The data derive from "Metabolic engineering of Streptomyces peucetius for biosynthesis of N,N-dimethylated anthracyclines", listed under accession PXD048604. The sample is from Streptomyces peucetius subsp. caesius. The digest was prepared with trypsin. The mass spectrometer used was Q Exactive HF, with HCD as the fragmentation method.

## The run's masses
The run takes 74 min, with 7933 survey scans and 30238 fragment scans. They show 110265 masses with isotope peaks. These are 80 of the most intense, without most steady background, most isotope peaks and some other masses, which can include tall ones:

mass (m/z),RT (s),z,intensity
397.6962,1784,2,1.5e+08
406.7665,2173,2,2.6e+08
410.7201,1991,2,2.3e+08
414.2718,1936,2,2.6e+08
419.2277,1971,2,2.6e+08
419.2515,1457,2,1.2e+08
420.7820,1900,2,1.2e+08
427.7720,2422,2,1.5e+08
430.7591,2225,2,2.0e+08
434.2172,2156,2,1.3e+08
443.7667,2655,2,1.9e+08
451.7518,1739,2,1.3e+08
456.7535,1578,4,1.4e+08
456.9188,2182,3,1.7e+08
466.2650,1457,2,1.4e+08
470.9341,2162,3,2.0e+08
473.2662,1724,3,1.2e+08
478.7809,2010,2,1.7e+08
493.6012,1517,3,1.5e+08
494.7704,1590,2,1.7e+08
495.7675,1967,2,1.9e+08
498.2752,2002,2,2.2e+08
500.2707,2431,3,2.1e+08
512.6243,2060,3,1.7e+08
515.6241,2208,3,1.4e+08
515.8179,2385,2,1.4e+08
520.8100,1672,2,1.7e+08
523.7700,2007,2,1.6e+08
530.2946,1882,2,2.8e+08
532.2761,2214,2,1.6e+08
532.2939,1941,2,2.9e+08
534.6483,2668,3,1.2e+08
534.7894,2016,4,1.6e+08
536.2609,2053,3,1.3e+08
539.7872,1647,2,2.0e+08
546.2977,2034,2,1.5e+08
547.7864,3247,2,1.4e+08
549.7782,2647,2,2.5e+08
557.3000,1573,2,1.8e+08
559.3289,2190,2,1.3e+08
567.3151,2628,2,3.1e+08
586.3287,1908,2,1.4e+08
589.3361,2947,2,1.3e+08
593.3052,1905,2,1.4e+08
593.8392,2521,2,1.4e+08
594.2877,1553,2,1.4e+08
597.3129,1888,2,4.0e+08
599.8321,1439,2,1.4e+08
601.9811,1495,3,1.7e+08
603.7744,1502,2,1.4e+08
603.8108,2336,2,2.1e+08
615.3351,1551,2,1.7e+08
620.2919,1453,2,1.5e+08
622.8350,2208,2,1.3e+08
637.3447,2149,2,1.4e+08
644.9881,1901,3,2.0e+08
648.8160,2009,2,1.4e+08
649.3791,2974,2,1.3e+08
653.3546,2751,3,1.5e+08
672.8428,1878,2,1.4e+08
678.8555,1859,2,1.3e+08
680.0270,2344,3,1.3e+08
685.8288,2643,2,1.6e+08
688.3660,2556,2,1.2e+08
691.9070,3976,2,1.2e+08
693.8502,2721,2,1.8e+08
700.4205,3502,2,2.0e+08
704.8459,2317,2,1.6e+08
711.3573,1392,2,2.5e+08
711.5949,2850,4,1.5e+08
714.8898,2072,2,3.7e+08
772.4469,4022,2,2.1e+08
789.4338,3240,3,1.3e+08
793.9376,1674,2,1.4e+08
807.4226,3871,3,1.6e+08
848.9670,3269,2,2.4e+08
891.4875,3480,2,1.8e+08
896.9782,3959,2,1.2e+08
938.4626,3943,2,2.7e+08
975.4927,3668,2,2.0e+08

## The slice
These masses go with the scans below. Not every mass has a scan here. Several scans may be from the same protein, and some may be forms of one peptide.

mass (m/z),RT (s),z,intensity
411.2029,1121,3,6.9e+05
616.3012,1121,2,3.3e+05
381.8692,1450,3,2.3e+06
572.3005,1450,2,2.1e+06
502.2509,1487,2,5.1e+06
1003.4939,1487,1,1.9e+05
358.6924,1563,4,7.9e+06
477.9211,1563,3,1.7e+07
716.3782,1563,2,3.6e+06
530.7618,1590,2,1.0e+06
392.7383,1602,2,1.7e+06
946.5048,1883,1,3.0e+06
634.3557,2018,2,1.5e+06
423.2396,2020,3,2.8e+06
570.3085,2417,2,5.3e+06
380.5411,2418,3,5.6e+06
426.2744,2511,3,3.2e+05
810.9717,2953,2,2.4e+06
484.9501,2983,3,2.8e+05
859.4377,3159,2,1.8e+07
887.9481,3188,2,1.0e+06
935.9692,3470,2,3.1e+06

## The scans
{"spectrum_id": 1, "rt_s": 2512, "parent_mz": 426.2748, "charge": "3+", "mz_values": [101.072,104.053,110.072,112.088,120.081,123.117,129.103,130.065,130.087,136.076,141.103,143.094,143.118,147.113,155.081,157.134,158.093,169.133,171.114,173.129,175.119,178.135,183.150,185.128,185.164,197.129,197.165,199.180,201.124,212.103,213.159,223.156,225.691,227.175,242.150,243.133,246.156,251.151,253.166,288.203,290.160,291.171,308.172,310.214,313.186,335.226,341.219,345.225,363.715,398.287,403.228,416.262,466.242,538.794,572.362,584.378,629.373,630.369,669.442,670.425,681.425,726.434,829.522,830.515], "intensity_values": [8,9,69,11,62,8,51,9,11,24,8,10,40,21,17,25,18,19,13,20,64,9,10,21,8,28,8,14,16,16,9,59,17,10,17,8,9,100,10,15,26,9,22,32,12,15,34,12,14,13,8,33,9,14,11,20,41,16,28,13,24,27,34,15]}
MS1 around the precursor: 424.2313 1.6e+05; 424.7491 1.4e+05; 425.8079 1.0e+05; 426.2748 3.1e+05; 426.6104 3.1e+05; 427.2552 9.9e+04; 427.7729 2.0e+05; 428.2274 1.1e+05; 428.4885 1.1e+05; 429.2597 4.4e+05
Top candidate: KLPVLPGGVAVAR (99%)
Explained peaks:
| m/z | ion |
|---|---|
| 112.088 | Imm-R-17 |
| 158.093 | y1-17 |
| 175.119 | y1 |
| 246.156 | y2 |
| 345.225 | y3 |
| 363.715 | y8^2 |
| 416.262 | y4 |
| 629.373 | y7 |

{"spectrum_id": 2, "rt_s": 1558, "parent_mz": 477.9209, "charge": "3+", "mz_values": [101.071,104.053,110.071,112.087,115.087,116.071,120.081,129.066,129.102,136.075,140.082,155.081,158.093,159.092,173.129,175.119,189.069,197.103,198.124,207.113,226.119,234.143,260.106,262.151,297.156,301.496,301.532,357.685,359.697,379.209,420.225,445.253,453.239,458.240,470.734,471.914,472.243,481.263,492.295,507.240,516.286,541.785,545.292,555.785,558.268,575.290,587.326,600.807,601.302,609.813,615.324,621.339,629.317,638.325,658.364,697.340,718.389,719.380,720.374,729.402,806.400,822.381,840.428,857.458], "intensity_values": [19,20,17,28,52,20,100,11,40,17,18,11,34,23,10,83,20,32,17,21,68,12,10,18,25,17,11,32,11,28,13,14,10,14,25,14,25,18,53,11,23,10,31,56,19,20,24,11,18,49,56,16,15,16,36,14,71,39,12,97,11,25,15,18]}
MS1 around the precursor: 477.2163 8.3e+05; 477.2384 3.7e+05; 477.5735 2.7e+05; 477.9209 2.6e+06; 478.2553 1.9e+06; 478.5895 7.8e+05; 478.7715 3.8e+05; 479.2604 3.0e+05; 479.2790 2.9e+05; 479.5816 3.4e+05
Top candidate: GREQSRPELGFR (99%)
Explained peaks:
| m/z | ion |
|---|---|
| 101.071 | Imm-Q |
| 112.087 | Imm-R-17 |
| 120.081 | Imm-F |
| 158.093 | y1-17 |
| 175.119 | y1 |
| 197.103 | b2-17 |
| 357.685 | b6^2 |
| 359.697 | y6^2 |
| 379.209 | y3 |
| 470.734 | b8^2 |
| 471.914 | precursor-18^3 |
| 472.243 | precursor-17^3 |
| 481.263 | y8^2 |
| 492.295 | y4 |
| 545.292 | y9^2 |
| 555.785 | b10^2 |
| 558.268 | b5 |
| 600.807 | y10-18^2 |
| 601.302 | y10-17^2 |
| 609.813 | y10^2 |
| 621.339 | y5 |
| 629.317 | b11^2 |
| 697.340 | b6-17 |
| 718.389 | y6 |
| 857.458 | y7-17 |

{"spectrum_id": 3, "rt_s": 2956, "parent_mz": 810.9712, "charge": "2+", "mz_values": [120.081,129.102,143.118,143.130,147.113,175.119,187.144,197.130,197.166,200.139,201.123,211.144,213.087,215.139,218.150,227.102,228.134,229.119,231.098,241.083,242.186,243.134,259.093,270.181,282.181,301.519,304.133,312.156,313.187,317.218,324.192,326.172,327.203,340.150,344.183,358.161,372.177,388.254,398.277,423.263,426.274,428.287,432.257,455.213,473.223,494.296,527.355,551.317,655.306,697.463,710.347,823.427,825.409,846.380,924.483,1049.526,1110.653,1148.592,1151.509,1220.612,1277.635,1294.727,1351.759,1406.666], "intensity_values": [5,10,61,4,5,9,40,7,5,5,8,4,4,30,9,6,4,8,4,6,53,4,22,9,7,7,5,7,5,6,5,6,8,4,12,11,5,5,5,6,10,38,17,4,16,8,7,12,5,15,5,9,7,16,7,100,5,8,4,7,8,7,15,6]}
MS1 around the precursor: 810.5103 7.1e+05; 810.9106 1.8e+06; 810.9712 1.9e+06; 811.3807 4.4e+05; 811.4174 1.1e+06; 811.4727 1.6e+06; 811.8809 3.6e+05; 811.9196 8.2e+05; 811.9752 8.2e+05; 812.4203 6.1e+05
Top candidate: [+57.0215]-LVGPSGEQVGIVPLAK (70%)
Explained peaks:
| m/z | ion |
|---|---|
| 129.102 | y1-18 |
| 143.118 | a1 |
| 147.113 | y1 |
| 200.139 | y2-18 |
| 201.123 | y2-17 |
| 218.150 | y2 |
| 242.186 | a2 |
| 270.181 | b2 |
| 282.181 | internal-PLA |
| 327.203 | b3 |
| 428.287 | y4 |
| 527.355 | y5 |
| 697.463 | y7 |
| 825.409 | b8 |
| 924.483 | b9 |
| 1110.653 | y11 |
| 1294.727 | y13 |
| 1351.759 | y14 |

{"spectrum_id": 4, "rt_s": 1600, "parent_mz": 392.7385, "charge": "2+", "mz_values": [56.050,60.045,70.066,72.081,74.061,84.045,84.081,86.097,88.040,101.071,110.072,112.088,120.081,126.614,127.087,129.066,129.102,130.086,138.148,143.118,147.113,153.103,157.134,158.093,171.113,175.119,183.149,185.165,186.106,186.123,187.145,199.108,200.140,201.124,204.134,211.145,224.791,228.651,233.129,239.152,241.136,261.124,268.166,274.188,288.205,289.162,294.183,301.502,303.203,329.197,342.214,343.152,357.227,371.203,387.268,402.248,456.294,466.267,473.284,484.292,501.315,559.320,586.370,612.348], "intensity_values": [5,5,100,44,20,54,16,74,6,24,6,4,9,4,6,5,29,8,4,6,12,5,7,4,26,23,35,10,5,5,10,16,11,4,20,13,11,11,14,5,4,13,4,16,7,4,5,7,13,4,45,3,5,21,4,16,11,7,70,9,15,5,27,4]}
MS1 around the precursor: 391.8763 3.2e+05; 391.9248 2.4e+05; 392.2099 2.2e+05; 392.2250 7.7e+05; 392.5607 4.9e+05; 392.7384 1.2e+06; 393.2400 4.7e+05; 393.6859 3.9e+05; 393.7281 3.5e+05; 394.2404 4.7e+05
Top candidate: TPLAINR (99%)
Explained peaks:
| m/z | ion |
|---|---|
| 70.066 | Imm-P |
| 74.061 | a1 |
| 86.097 | Imm-L/I |
| 112.088 | Imm-R-17 |
| 158.093 | y1-17 |
| 171.113 | a2 |
| 175.119 | y1 |
| 183.149 | internal-PL-28 |
| 199.108 | b2 |
| 211.145 | internal-PL |
| 289.162 | y2 |
| 294.183 | b3-18 |
| 342.214 | y6^2 |
| 402.248 | y3 |
| 473.284 | y4 |
| 586.370 | y5 |
Probable second peptide in the scan: VRDLQPYVGK (3+), giving y1 147.113, y2 204.134, y3 303.203, b3 371.203, y4 466.267, b4 484.292, b5 612.348

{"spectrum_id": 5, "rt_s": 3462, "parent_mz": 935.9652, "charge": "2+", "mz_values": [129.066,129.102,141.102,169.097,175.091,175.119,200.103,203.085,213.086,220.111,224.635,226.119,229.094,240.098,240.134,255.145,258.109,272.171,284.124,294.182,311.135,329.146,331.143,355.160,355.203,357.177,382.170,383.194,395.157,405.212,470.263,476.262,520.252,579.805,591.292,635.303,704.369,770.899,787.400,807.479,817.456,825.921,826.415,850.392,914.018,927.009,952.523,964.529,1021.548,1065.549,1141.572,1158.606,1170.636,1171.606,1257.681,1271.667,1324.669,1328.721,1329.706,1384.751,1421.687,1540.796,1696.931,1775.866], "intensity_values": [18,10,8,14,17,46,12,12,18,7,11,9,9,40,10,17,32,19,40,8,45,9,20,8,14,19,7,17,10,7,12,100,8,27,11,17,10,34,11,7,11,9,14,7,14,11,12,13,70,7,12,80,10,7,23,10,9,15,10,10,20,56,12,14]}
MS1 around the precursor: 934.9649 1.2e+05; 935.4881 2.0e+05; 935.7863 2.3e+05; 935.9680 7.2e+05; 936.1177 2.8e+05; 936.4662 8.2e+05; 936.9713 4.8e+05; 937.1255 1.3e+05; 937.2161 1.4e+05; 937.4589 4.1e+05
Top candidate: none found

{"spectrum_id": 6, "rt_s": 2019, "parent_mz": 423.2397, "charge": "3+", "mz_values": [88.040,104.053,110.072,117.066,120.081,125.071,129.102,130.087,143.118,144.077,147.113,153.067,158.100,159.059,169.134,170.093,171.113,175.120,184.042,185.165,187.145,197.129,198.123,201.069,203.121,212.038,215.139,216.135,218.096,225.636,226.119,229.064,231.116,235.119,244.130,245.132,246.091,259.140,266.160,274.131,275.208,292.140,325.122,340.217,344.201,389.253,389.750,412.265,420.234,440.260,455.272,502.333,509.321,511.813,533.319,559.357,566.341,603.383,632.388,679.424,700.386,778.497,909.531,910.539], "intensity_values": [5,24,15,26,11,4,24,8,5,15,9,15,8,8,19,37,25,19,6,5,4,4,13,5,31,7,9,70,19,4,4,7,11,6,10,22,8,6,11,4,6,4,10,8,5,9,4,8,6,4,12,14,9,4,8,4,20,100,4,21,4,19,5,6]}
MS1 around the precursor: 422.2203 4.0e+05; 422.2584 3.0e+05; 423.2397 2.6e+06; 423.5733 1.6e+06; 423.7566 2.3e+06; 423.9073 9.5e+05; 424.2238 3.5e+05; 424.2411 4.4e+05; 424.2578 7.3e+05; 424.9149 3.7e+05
Top candidate: NMIMVLGPHKK (99%)
Explained peaks:
| m/z | ion |
|---|---|
| 104.053 | Imm-M |
| 110.072 | Imm-H |
| 129.102 | y1-18 |
| 130.087 | y1-17 |
| 147.113 | y1 |
| 198.123 | y3-17^2 |
| 218.096 | a2 |
| 229.064 | b2-17 |
| 246.091 | b2 |
| 275.208 | y2 |
| 292.140 | internal-GPH |
| 340.217 | y6^2 |
| 344.201 | internal-IMV |
| 389.750 | y7^2 |
| 412.265 | y3 |
| 420.234 | internal-GPHK |
| 455.272 | y8^2 |
| 509.321 | y4 |
| 511.813 | y9^2 |
| 566.341 | y5 |
| 679.424 | y6 |
| 778.497 | y7 |
| 909.531 | y8 |

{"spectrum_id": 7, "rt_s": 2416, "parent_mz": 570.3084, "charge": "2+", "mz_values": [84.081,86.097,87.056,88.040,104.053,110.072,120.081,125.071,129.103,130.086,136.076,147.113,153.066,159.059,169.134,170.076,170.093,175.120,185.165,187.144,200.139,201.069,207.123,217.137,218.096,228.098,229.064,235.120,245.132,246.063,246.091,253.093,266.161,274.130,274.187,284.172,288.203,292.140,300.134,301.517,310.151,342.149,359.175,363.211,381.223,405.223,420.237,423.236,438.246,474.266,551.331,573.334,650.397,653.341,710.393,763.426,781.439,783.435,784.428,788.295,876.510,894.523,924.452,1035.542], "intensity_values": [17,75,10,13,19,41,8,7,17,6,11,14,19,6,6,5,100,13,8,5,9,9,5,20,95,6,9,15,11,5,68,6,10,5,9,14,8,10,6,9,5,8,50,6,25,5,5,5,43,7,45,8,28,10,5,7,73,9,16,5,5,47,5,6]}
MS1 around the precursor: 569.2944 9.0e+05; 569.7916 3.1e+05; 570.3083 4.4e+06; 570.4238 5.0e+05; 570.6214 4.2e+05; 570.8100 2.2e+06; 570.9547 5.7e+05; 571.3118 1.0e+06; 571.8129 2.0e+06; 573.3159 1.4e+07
Relative to scan 6, the neutral mass is about 128.10 Da lighter. Recurring here: that scan's b2 and y1. Shifted by that mass: scan 6's y3 to 284.172 (y2 here), y4 to 381.223 (y3 here), y5 to 438.246 (y4 here), y6 to 551.331 (y5 here), y7 to 650.397 (y6 here).
Top candidate: NMIMVLGPHK (99%)
Explained peaks:
| m/z | ion |
|---|---|
| 84.081 | Imm-K-17 |
| 86.097 | Imm-L/I |
| 87.056 | a1 |
| 104.053 | Imm-M |
| 110.072 | Imm-H |
| 129.103 | y1-18 |
| 130.086 | y1-17 |
| 147.113 | y1 |
| 207.123 | internal-PH-28 |
| 217.137 | internal-MI-28 |
| 218.096 | a2 |
| 229.064 | b2-17 |
| 235.120 | internal-PH |
| 245.132 | internal-MI |
| 246.091 | b2 |
| 266.161 | y2-18 |
| 284.172 | y2 |
| 292.140 | internal-GPH |
| 342.149 | b3-17 |
| 359.175 | b3 |
| 363.211 | y3-18 |
| 381.223 | y3 |
| 405.223 | internal-LGPH |
| 420.237 | y4-18 |
| 438.246 | y4 |
| 551.331 | y5 |
| 650.397 | y6 |
| 781.439 | y7 |
| 894.523 | y8 |

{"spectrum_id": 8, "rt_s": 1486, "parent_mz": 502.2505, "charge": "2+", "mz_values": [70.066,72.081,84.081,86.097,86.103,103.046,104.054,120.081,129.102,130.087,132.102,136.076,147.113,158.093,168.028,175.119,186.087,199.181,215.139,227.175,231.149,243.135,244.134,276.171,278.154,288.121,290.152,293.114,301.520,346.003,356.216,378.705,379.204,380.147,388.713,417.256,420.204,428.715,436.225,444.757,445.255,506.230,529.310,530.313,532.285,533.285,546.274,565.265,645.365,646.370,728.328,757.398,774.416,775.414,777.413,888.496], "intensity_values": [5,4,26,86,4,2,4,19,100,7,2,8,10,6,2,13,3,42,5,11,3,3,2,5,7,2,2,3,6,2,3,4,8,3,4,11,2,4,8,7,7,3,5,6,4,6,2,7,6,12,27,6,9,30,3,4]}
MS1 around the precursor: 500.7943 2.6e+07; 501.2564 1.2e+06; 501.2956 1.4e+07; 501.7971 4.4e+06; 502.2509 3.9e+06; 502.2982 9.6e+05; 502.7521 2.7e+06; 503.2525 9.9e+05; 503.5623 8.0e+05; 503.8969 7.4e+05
Top candidate: FKYESAMK (99%)
Explained peaks:
| m/z | ion |
|---|---|
| 84.081 | Imm-K-17 |
| 104.054 | Imm-M |
| 120.081 | Imm-F |
| 129.102 | y1-18 |
| 130.087 | y1-17 |
| 136.076 | Imm-Y |
| 147.113 | y1 |
| 276.171 | b2 |
| 278.154 | y2 |
| 420.204 | y7-17^2 |
| 428.715 | y7^2 |
| 436.225 | y4 |
| 565.265 | y5 |
| 728.328 | y6 |
Probable second peptide in the scan: IIELDKNR (2+), giving y1 175.119, b2 227.175, b3 356.216, y3 417.256, y4 532.285, y5 645.365, y6 774.416

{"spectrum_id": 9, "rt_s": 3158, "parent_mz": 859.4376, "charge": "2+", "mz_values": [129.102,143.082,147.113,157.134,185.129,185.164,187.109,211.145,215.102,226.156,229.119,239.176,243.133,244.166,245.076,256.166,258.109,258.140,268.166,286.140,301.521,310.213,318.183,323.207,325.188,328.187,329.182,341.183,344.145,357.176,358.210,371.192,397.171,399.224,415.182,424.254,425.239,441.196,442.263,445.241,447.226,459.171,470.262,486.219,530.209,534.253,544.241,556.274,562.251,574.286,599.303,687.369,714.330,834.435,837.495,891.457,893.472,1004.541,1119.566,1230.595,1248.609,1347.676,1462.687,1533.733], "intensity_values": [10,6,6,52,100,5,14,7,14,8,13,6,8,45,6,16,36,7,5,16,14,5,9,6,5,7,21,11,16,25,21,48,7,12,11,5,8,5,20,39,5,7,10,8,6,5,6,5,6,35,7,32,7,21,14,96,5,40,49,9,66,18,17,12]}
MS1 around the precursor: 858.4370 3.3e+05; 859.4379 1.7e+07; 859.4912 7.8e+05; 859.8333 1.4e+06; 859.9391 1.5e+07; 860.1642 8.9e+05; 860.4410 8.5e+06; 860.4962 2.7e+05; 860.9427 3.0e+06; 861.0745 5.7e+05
Top candidate: LAADVEDLGFIESNPK (99%)
Explained peaks:
| m/z | ion |
|---|---|
| 129.102 | y1-18 |
| 143.082 | internal-AA |
| 147.113 | y1 |
| 157.134 | a2 |
| 185.129 | b2 |
| 187.109 | internal-DV-28 |
| 215.102 | internal-DV |
| 226.156 | y2-18 |
| 229.119 | internal-VE |
| 243.133 | internal-IE |
| 244.166 | y2 |
| 245.076 | internal-ED |
| 256.166 | b3 |
| 258.109 | internal-AAD |
| 286.140 | internal-ADV |
| 318.183 | internal-LGF |
| 341.183 | y3-17 |
| 344.145 | internal-DVE |
| 357.176 | internal-AADV |
| 358.210 | y3 |
| 371.192 | b4 |
| 415.182 | internal-ADVE |
| 442.263 | a5 |
| 445.241 | y4 |
| 447.226 | internal-GFIE |
| 459.171 | internal-DVED |
| 470.262 | b5 |
| 556.274 | y5-18 |
| 574.286 | y5 |
| 599.303 | b6 |
| 687.369 | y6 |
| 714.330 | b7 |
| 834.435 | y7 |
| 891.457 | y8 |
| 1004.541 | y9 |
| 1119.566 | y10 |
| 1230.595 | y11-18 |
| 1248.609 | y11 |
| 1347.676 | y12 |
| 1533.733 | y14 |

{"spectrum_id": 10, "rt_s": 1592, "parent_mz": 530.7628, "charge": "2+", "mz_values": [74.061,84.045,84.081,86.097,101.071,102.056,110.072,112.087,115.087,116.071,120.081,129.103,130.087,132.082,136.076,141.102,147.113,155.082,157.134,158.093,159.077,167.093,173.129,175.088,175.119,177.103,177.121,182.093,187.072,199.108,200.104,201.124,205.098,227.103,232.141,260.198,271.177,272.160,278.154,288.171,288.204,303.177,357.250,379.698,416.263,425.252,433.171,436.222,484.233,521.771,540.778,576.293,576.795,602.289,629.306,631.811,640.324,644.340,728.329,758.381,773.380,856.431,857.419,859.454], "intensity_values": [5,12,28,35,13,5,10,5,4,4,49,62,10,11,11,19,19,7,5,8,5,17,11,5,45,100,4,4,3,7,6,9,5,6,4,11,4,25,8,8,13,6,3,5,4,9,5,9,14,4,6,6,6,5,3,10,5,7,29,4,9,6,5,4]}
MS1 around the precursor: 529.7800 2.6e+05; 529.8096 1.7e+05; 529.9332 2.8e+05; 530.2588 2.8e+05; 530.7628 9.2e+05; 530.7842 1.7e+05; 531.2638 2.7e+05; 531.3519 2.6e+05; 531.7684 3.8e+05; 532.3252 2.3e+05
Compared with scan 8, the neutral mass is about 57.02 Da heavier. Shared peaks include scan 8's y1, y2, y4 and y6.
Top candidate: [+57.0215]-FKYESAMK (70%)
Explained peaks:
| m/z | ion |
|---|---|
| 84.045 | Imm-E-18 |
| 84.081 | Imm-K-17 |
| 102.056 | Imm-E |
| 120.081 | Imm-F |
| 129.103 | y1-18 |
| 130.087 | y1-17 |
| 136.076 | Imm-Y |
| 147.113 | y1 |
| 177.103 | a1 |
| 205.098 | b1 |
| 278.154 | y2 |
| 436.222 | y4 |
| 728.329 | y6 |
| 856.431 | y7 |

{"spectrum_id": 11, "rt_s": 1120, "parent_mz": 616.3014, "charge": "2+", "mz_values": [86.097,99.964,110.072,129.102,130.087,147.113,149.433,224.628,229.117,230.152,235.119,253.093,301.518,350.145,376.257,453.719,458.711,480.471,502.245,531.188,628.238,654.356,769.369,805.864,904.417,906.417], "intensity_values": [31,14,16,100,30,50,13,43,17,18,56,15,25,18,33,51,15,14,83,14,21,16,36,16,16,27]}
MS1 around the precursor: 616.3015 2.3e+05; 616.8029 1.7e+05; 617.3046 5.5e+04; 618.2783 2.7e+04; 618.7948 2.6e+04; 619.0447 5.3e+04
Top candidate: IDPHDYDTKK (99%)
Explained peaks:
| m/z | ion |
|---|---|
| 86.097 | Imm-L/I |
| 110.072 | Imm-H |
| 129.102 | y1-18 |
| 130.087 | y1-17 |
| 147.113 | y1 |
| 229.117 | b2 |
| 230.152 | internal-TK |
| 235.119 | internal-PH |
| 253.093 | internal-HD |
| 350.145 | internal-DPH |
| 376.257 | y3 |
| 453.719 | y7^2 |
| 502.245 | y8^2 |
| 628.238 | internal-PHDYD |
| 654.356 | y5 |
| 769.369 | y6 |
| 906.417 | y7 |

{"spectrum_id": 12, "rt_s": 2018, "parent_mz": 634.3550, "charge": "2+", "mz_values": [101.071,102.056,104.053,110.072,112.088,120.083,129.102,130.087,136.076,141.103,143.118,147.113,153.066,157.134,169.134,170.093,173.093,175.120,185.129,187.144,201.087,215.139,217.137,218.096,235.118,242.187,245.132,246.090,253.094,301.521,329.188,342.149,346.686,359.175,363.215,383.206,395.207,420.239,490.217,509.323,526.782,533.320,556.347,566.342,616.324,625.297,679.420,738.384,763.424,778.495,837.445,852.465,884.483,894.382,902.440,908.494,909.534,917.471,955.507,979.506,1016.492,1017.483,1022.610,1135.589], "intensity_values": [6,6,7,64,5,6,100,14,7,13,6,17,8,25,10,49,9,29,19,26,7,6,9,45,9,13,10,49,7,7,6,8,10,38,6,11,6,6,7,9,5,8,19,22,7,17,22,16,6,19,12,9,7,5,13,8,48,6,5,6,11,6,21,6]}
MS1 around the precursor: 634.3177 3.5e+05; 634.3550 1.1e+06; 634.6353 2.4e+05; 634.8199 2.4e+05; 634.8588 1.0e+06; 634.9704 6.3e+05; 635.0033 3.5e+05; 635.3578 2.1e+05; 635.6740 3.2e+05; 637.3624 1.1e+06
The same neutral mass as scan 6, in a different charge state and at about the same time. Shared peaks include that scan's b2, y1, y4, y5, y6, y7 and y8.
Top candidate: NMIMVLGPHKK (99%)
Explained peaks:
| m/z | ion |
|---|---|
| 104.053 | Imm-M |
| 110.072 | Imm-H |
| 129.102 | y1-18 |
| 130.087 | y1-17 |
| 147.113 | y1 |
| 218.096 | a2 |
| 246.090 | b2 |
| 342.149 | b3-17 |
| 359.175 | b3 |
| 363.215 | internal-PHK |
| 420.239 | internal-GPHK |
| 490.217 | b4 |
| 509.323 | y4 |
| 566.342 | y5 |
| 679.420 | y6 |
| 778.495 | y7 |
| 909.534 | y8 |
| 1022.610 | y9 |

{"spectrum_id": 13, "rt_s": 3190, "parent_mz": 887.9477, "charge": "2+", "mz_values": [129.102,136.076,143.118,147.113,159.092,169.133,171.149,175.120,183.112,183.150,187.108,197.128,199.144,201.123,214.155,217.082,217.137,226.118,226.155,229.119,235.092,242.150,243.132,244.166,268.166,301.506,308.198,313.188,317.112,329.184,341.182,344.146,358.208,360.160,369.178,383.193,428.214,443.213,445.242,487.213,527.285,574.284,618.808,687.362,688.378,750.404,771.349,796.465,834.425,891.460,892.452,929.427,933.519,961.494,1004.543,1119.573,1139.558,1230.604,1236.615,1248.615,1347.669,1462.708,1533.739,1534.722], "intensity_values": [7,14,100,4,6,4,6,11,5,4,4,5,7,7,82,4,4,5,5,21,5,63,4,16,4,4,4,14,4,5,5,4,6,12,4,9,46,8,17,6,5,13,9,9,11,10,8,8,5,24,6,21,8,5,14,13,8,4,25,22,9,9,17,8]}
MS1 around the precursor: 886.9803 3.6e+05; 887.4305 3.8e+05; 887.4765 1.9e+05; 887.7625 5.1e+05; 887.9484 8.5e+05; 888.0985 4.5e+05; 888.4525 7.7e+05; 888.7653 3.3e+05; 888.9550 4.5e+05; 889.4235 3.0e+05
Relative to scan 9, the neutral mass is about 57.02 Da heavier. Recurring here: that scan's y5, y6, y8, y9, y10, y11, y12 and y14. Shifted by that mass: that scan's b2 to 242.150, b3 to 313.188, b4 to 428.214, b5 to 527.285, b7 to 771.349.
Top candidate: [+57.0215]-LAADVEDLGFIESNPK (70%)
Explained peaks:
| m/z | ion |
|---|---|
| 129.102 | y1-18 |
| 143.118 | a1 |
| 147.113 | y1 |
| 201.123 | internal-VE-28 |
| 214.155 | a2 |
| 217.082 | internal-ES |
| 226.155 | y2-18 |
| 229.119 | internal-VE |
| 242.150 | b2 |
| 243.132 | internal-IE |
| 244.166 | y2 |
| 313.188 | b3 |
| 341.182 | y3-17 |
| 344.146 | internal-DVE |
| 358.208 | y3 |
| 428.214 | b4 |
| 445.242 | y4 |
| 527.285 | b5 |
| 574.284 | y5 |
| 687.362 | y6 |
| 771.349 | b7 |
| 891.460 | y8 |
| 1004.543 | y9 |
| 1119.573 | y10 |
| 1230.604 | y11-18 |
| 1248.615 | y11 |
| 1347.669 | y12 |
| 1462.708 | y13 |
| 1533.739 | y14 |

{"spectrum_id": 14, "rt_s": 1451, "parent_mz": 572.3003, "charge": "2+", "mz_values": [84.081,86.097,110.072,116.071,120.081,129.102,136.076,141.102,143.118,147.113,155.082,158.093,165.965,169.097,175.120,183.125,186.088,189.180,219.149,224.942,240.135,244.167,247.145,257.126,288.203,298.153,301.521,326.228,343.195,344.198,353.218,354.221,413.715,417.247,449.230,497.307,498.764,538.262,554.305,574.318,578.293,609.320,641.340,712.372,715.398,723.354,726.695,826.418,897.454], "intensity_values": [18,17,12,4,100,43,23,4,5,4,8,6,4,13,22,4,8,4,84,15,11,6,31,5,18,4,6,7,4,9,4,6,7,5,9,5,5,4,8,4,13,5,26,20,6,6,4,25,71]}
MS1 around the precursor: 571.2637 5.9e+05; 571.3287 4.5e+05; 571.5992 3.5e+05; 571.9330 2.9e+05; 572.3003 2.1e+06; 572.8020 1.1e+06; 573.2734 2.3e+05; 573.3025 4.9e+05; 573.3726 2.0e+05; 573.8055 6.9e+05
Top candidate: FVANASHELR (99%)
Explained peaks:
| m/z | ion |
|---|---|
| 86.097 | Imm-L/I |
| 110.072 | Imm-H |
| 120.081 | Imm-F |
| 158.093 | y1-17 |
| 175.120 | y1 |
| 186.088 | internal-AN |
| 219.149 | a2 |
| 247.145 | b2 |
| 257.126 | internal-ANA |
| 288.203 | y2 |
| 413.715 | y7^2 |
| 417.247 | y3 |
| 449.230 | y8^2 |
| 498.764 | y9^2 |
| 554.305 | y4 |
| 641.340 | y5 |
| 712.372 | y6 |
| 826.418 | y7 |
| 897.454 | y8 |

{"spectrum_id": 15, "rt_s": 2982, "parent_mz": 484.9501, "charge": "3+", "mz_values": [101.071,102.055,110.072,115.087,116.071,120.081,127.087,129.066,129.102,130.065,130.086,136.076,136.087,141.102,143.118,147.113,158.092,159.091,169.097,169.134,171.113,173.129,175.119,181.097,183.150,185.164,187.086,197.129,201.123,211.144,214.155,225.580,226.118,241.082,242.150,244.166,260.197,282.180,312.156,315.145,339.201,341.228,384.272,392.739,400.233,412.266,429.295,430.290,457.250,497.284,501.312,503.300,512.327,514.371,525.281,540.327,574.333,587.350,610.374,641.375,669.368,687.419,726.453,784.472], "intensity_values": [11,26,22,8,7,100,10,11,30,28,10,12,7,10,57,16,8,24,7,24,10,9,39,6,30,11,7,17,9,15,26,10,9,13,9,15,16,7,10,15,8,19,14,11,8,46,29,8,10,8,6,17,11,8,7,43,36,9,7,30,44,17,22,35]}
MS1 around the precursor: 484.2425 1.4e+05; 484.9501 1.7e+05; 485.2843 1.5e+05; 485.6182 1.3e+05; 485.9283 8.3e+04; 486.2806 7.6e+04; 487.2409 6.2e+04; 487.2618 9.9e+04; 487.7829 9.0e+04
Top candidate: RIAAQEPLAGWLK (99%)
Explained peaks:
| m/z | ion |
|---|---|
| 101.071 | Imm-Q |
| 102.055 | Imm-E |
| 127.087 | b2-17^2 |
| 129.102 | y1-18 |
| 130.086 | y1-17 |
| 147.113 | y1 |
| 159.091 | Imm-W |
| 242.150 | internal-LAG |
| 260.197 | y2 |
| 282.180 | internal-PLA |
| 315.145 | internal-AGW |
| 339.201 | internal-PLAG |
| 341.228 | b3 |
| 384.272 | a4 |
| 392.739 | y7^2 |
| 412.266 | b4 |
| 503.300 | y4 |
| 512.327 | a5 |
| 525.281 | internal-PLAGW |
| 540.327 | b5 |
| 574.333 | y5 |
| 641.375 | a6 |
| 669.368 | b6 |
| 687.419 | y6 |
| 784.472 | y7 |

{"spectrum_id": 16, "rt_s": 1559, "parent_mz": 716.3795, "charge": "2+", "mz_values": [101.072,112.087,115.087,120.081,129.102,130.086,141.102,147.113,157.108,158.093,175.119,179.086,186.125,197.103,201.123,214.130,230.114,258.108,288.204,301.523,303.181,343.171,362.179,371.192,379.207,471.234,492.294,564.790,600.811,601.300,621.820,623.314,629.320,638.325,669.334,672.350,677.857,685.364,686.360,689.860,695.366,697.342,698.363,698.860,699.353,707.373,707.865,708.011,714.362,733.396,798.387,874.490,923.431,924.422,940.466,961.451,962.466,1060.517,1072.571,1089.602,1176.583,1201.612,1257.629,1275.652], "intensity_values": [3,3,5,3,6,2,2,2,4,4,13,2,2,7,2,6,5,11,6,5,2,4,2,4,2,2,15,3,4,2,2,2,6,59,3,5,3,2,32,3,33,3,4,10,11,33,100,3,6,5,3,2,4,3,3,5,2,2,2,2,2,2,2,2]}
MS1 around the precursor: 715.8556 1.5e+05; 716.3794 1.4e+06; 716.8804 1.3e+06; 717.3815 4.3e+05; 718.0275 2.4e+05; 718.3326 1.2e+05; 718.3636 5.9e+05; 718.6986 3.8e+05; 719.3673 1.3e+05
The same neutral mass as scan 2, in a different charge state and at about the same time. Recurring here: that scan's b11^2, y1, y3 and y4.
Top candidate: GREQSRPELGFR (99%)
Explained peaks:
| m/z | ion |
|---|---|
| 101.072 | Imm-Q |
| 112.087 | Imm-R-17 |
| 120.081 | Imm-F |
| 157.108 | y1-18 |
| 158.093 | y1-17 |
| 175.119 | y1 |
| 197.103 | b2-17 |
| 214.130 | b2 |
| 230.114 | internal-EQ-28 |
| 258.108 | internal-EQ |
| 343.171 | b3 |
| 362.179 | y3-17 |
| 379.207 | y3 |
| 471.234 | b4 |
| 492.294 | y4 |
| 600.811 | y10-18^2 |
| 601.300 | y10-17^2 |
| 629.320 | b11^2 |
| 697.342 | b6-17 |
| 707.373 | precursor-18^2 |
| 707.865 | precursor-17^2 |
| 714.362 | b6 |
| 874.490 | y7 |
| 923.431 | b8-17 |
| 940.466 | b8 |
| 1072.571 | y9-17 |
| 1201.612 | y10-17 |
| 1257.629 | b11 |

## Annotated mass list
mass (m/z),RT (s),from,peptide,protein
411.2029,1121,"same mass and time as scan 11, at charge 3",IDPHDYDTKK,infC
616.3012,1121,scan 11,IDPHDYDTKK,infC
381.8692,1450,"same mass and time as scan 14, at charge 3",FVANASHELR,histidine kinase (A0ABY6ID38)
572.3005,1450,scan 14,FVANASHELR,histidine kinase (A0ABY6ID38)
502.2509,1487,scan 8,FKYESAMK,infC
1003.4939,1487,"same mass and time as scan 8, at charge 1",FKYESAMK,infC
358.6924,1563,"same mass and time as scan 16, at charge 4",GREQSRPELGFR,infC
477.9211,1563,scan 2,GREQSRPELGFR,infC
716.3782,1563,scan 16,GREQSRPELGFR,infC
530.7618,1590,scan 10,[+57.0215]-FKYESAMK (uncertain),"infC, if the peptide is right"
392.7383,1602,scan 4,TPLAINR,histidine kinase (A0ABY6ID38)
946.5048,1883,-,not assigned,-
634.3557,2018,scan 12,NMIMVLGPHKK,infC
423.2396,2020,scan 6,NMIMVLGPHKK,infC
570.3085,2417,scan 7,NMIMVLGPHK,infC
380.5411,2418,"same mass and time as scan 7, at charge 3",NMIMVLGPHK,infC
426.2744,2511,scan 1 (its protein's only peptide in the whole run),KLPVLPGGVAVAR,SpoIIE family protein phosphatase (A0ABY6II82) (rests on one peptide)
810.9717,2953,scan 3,[+57.0215]-LVGPSGEQVGIVPLAK (uncertain),"infC, if the peptide is right"
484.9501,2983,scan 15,RIAAQEPLAGWLK,-
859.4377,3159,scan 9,LAADVEDLGFIESNPK,infC
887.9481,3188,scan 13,[+57.0215]-LAADVEDLGFIESNPK (uncertain),"infC, if the peptide is right"
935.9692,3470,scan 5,not assigned,-

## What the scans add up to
- Scans 2, 6, 7, 8, 9, 11, 12 and 16: 6 peptides of Translation initiation factor IF-3 (infC, A0ABY6I2H1). These scans cover residues 88-95, 117-126, 147-158, 163-178 and 183-193 of its 232 residues. Scans 3, 10 and 13 may belong here too.
- Scans 4 and 14: 2 peptides of histidine kinase (OGH68_27985, A0ABY6ID38). These scans cover residues 196-212 of its 411 residues.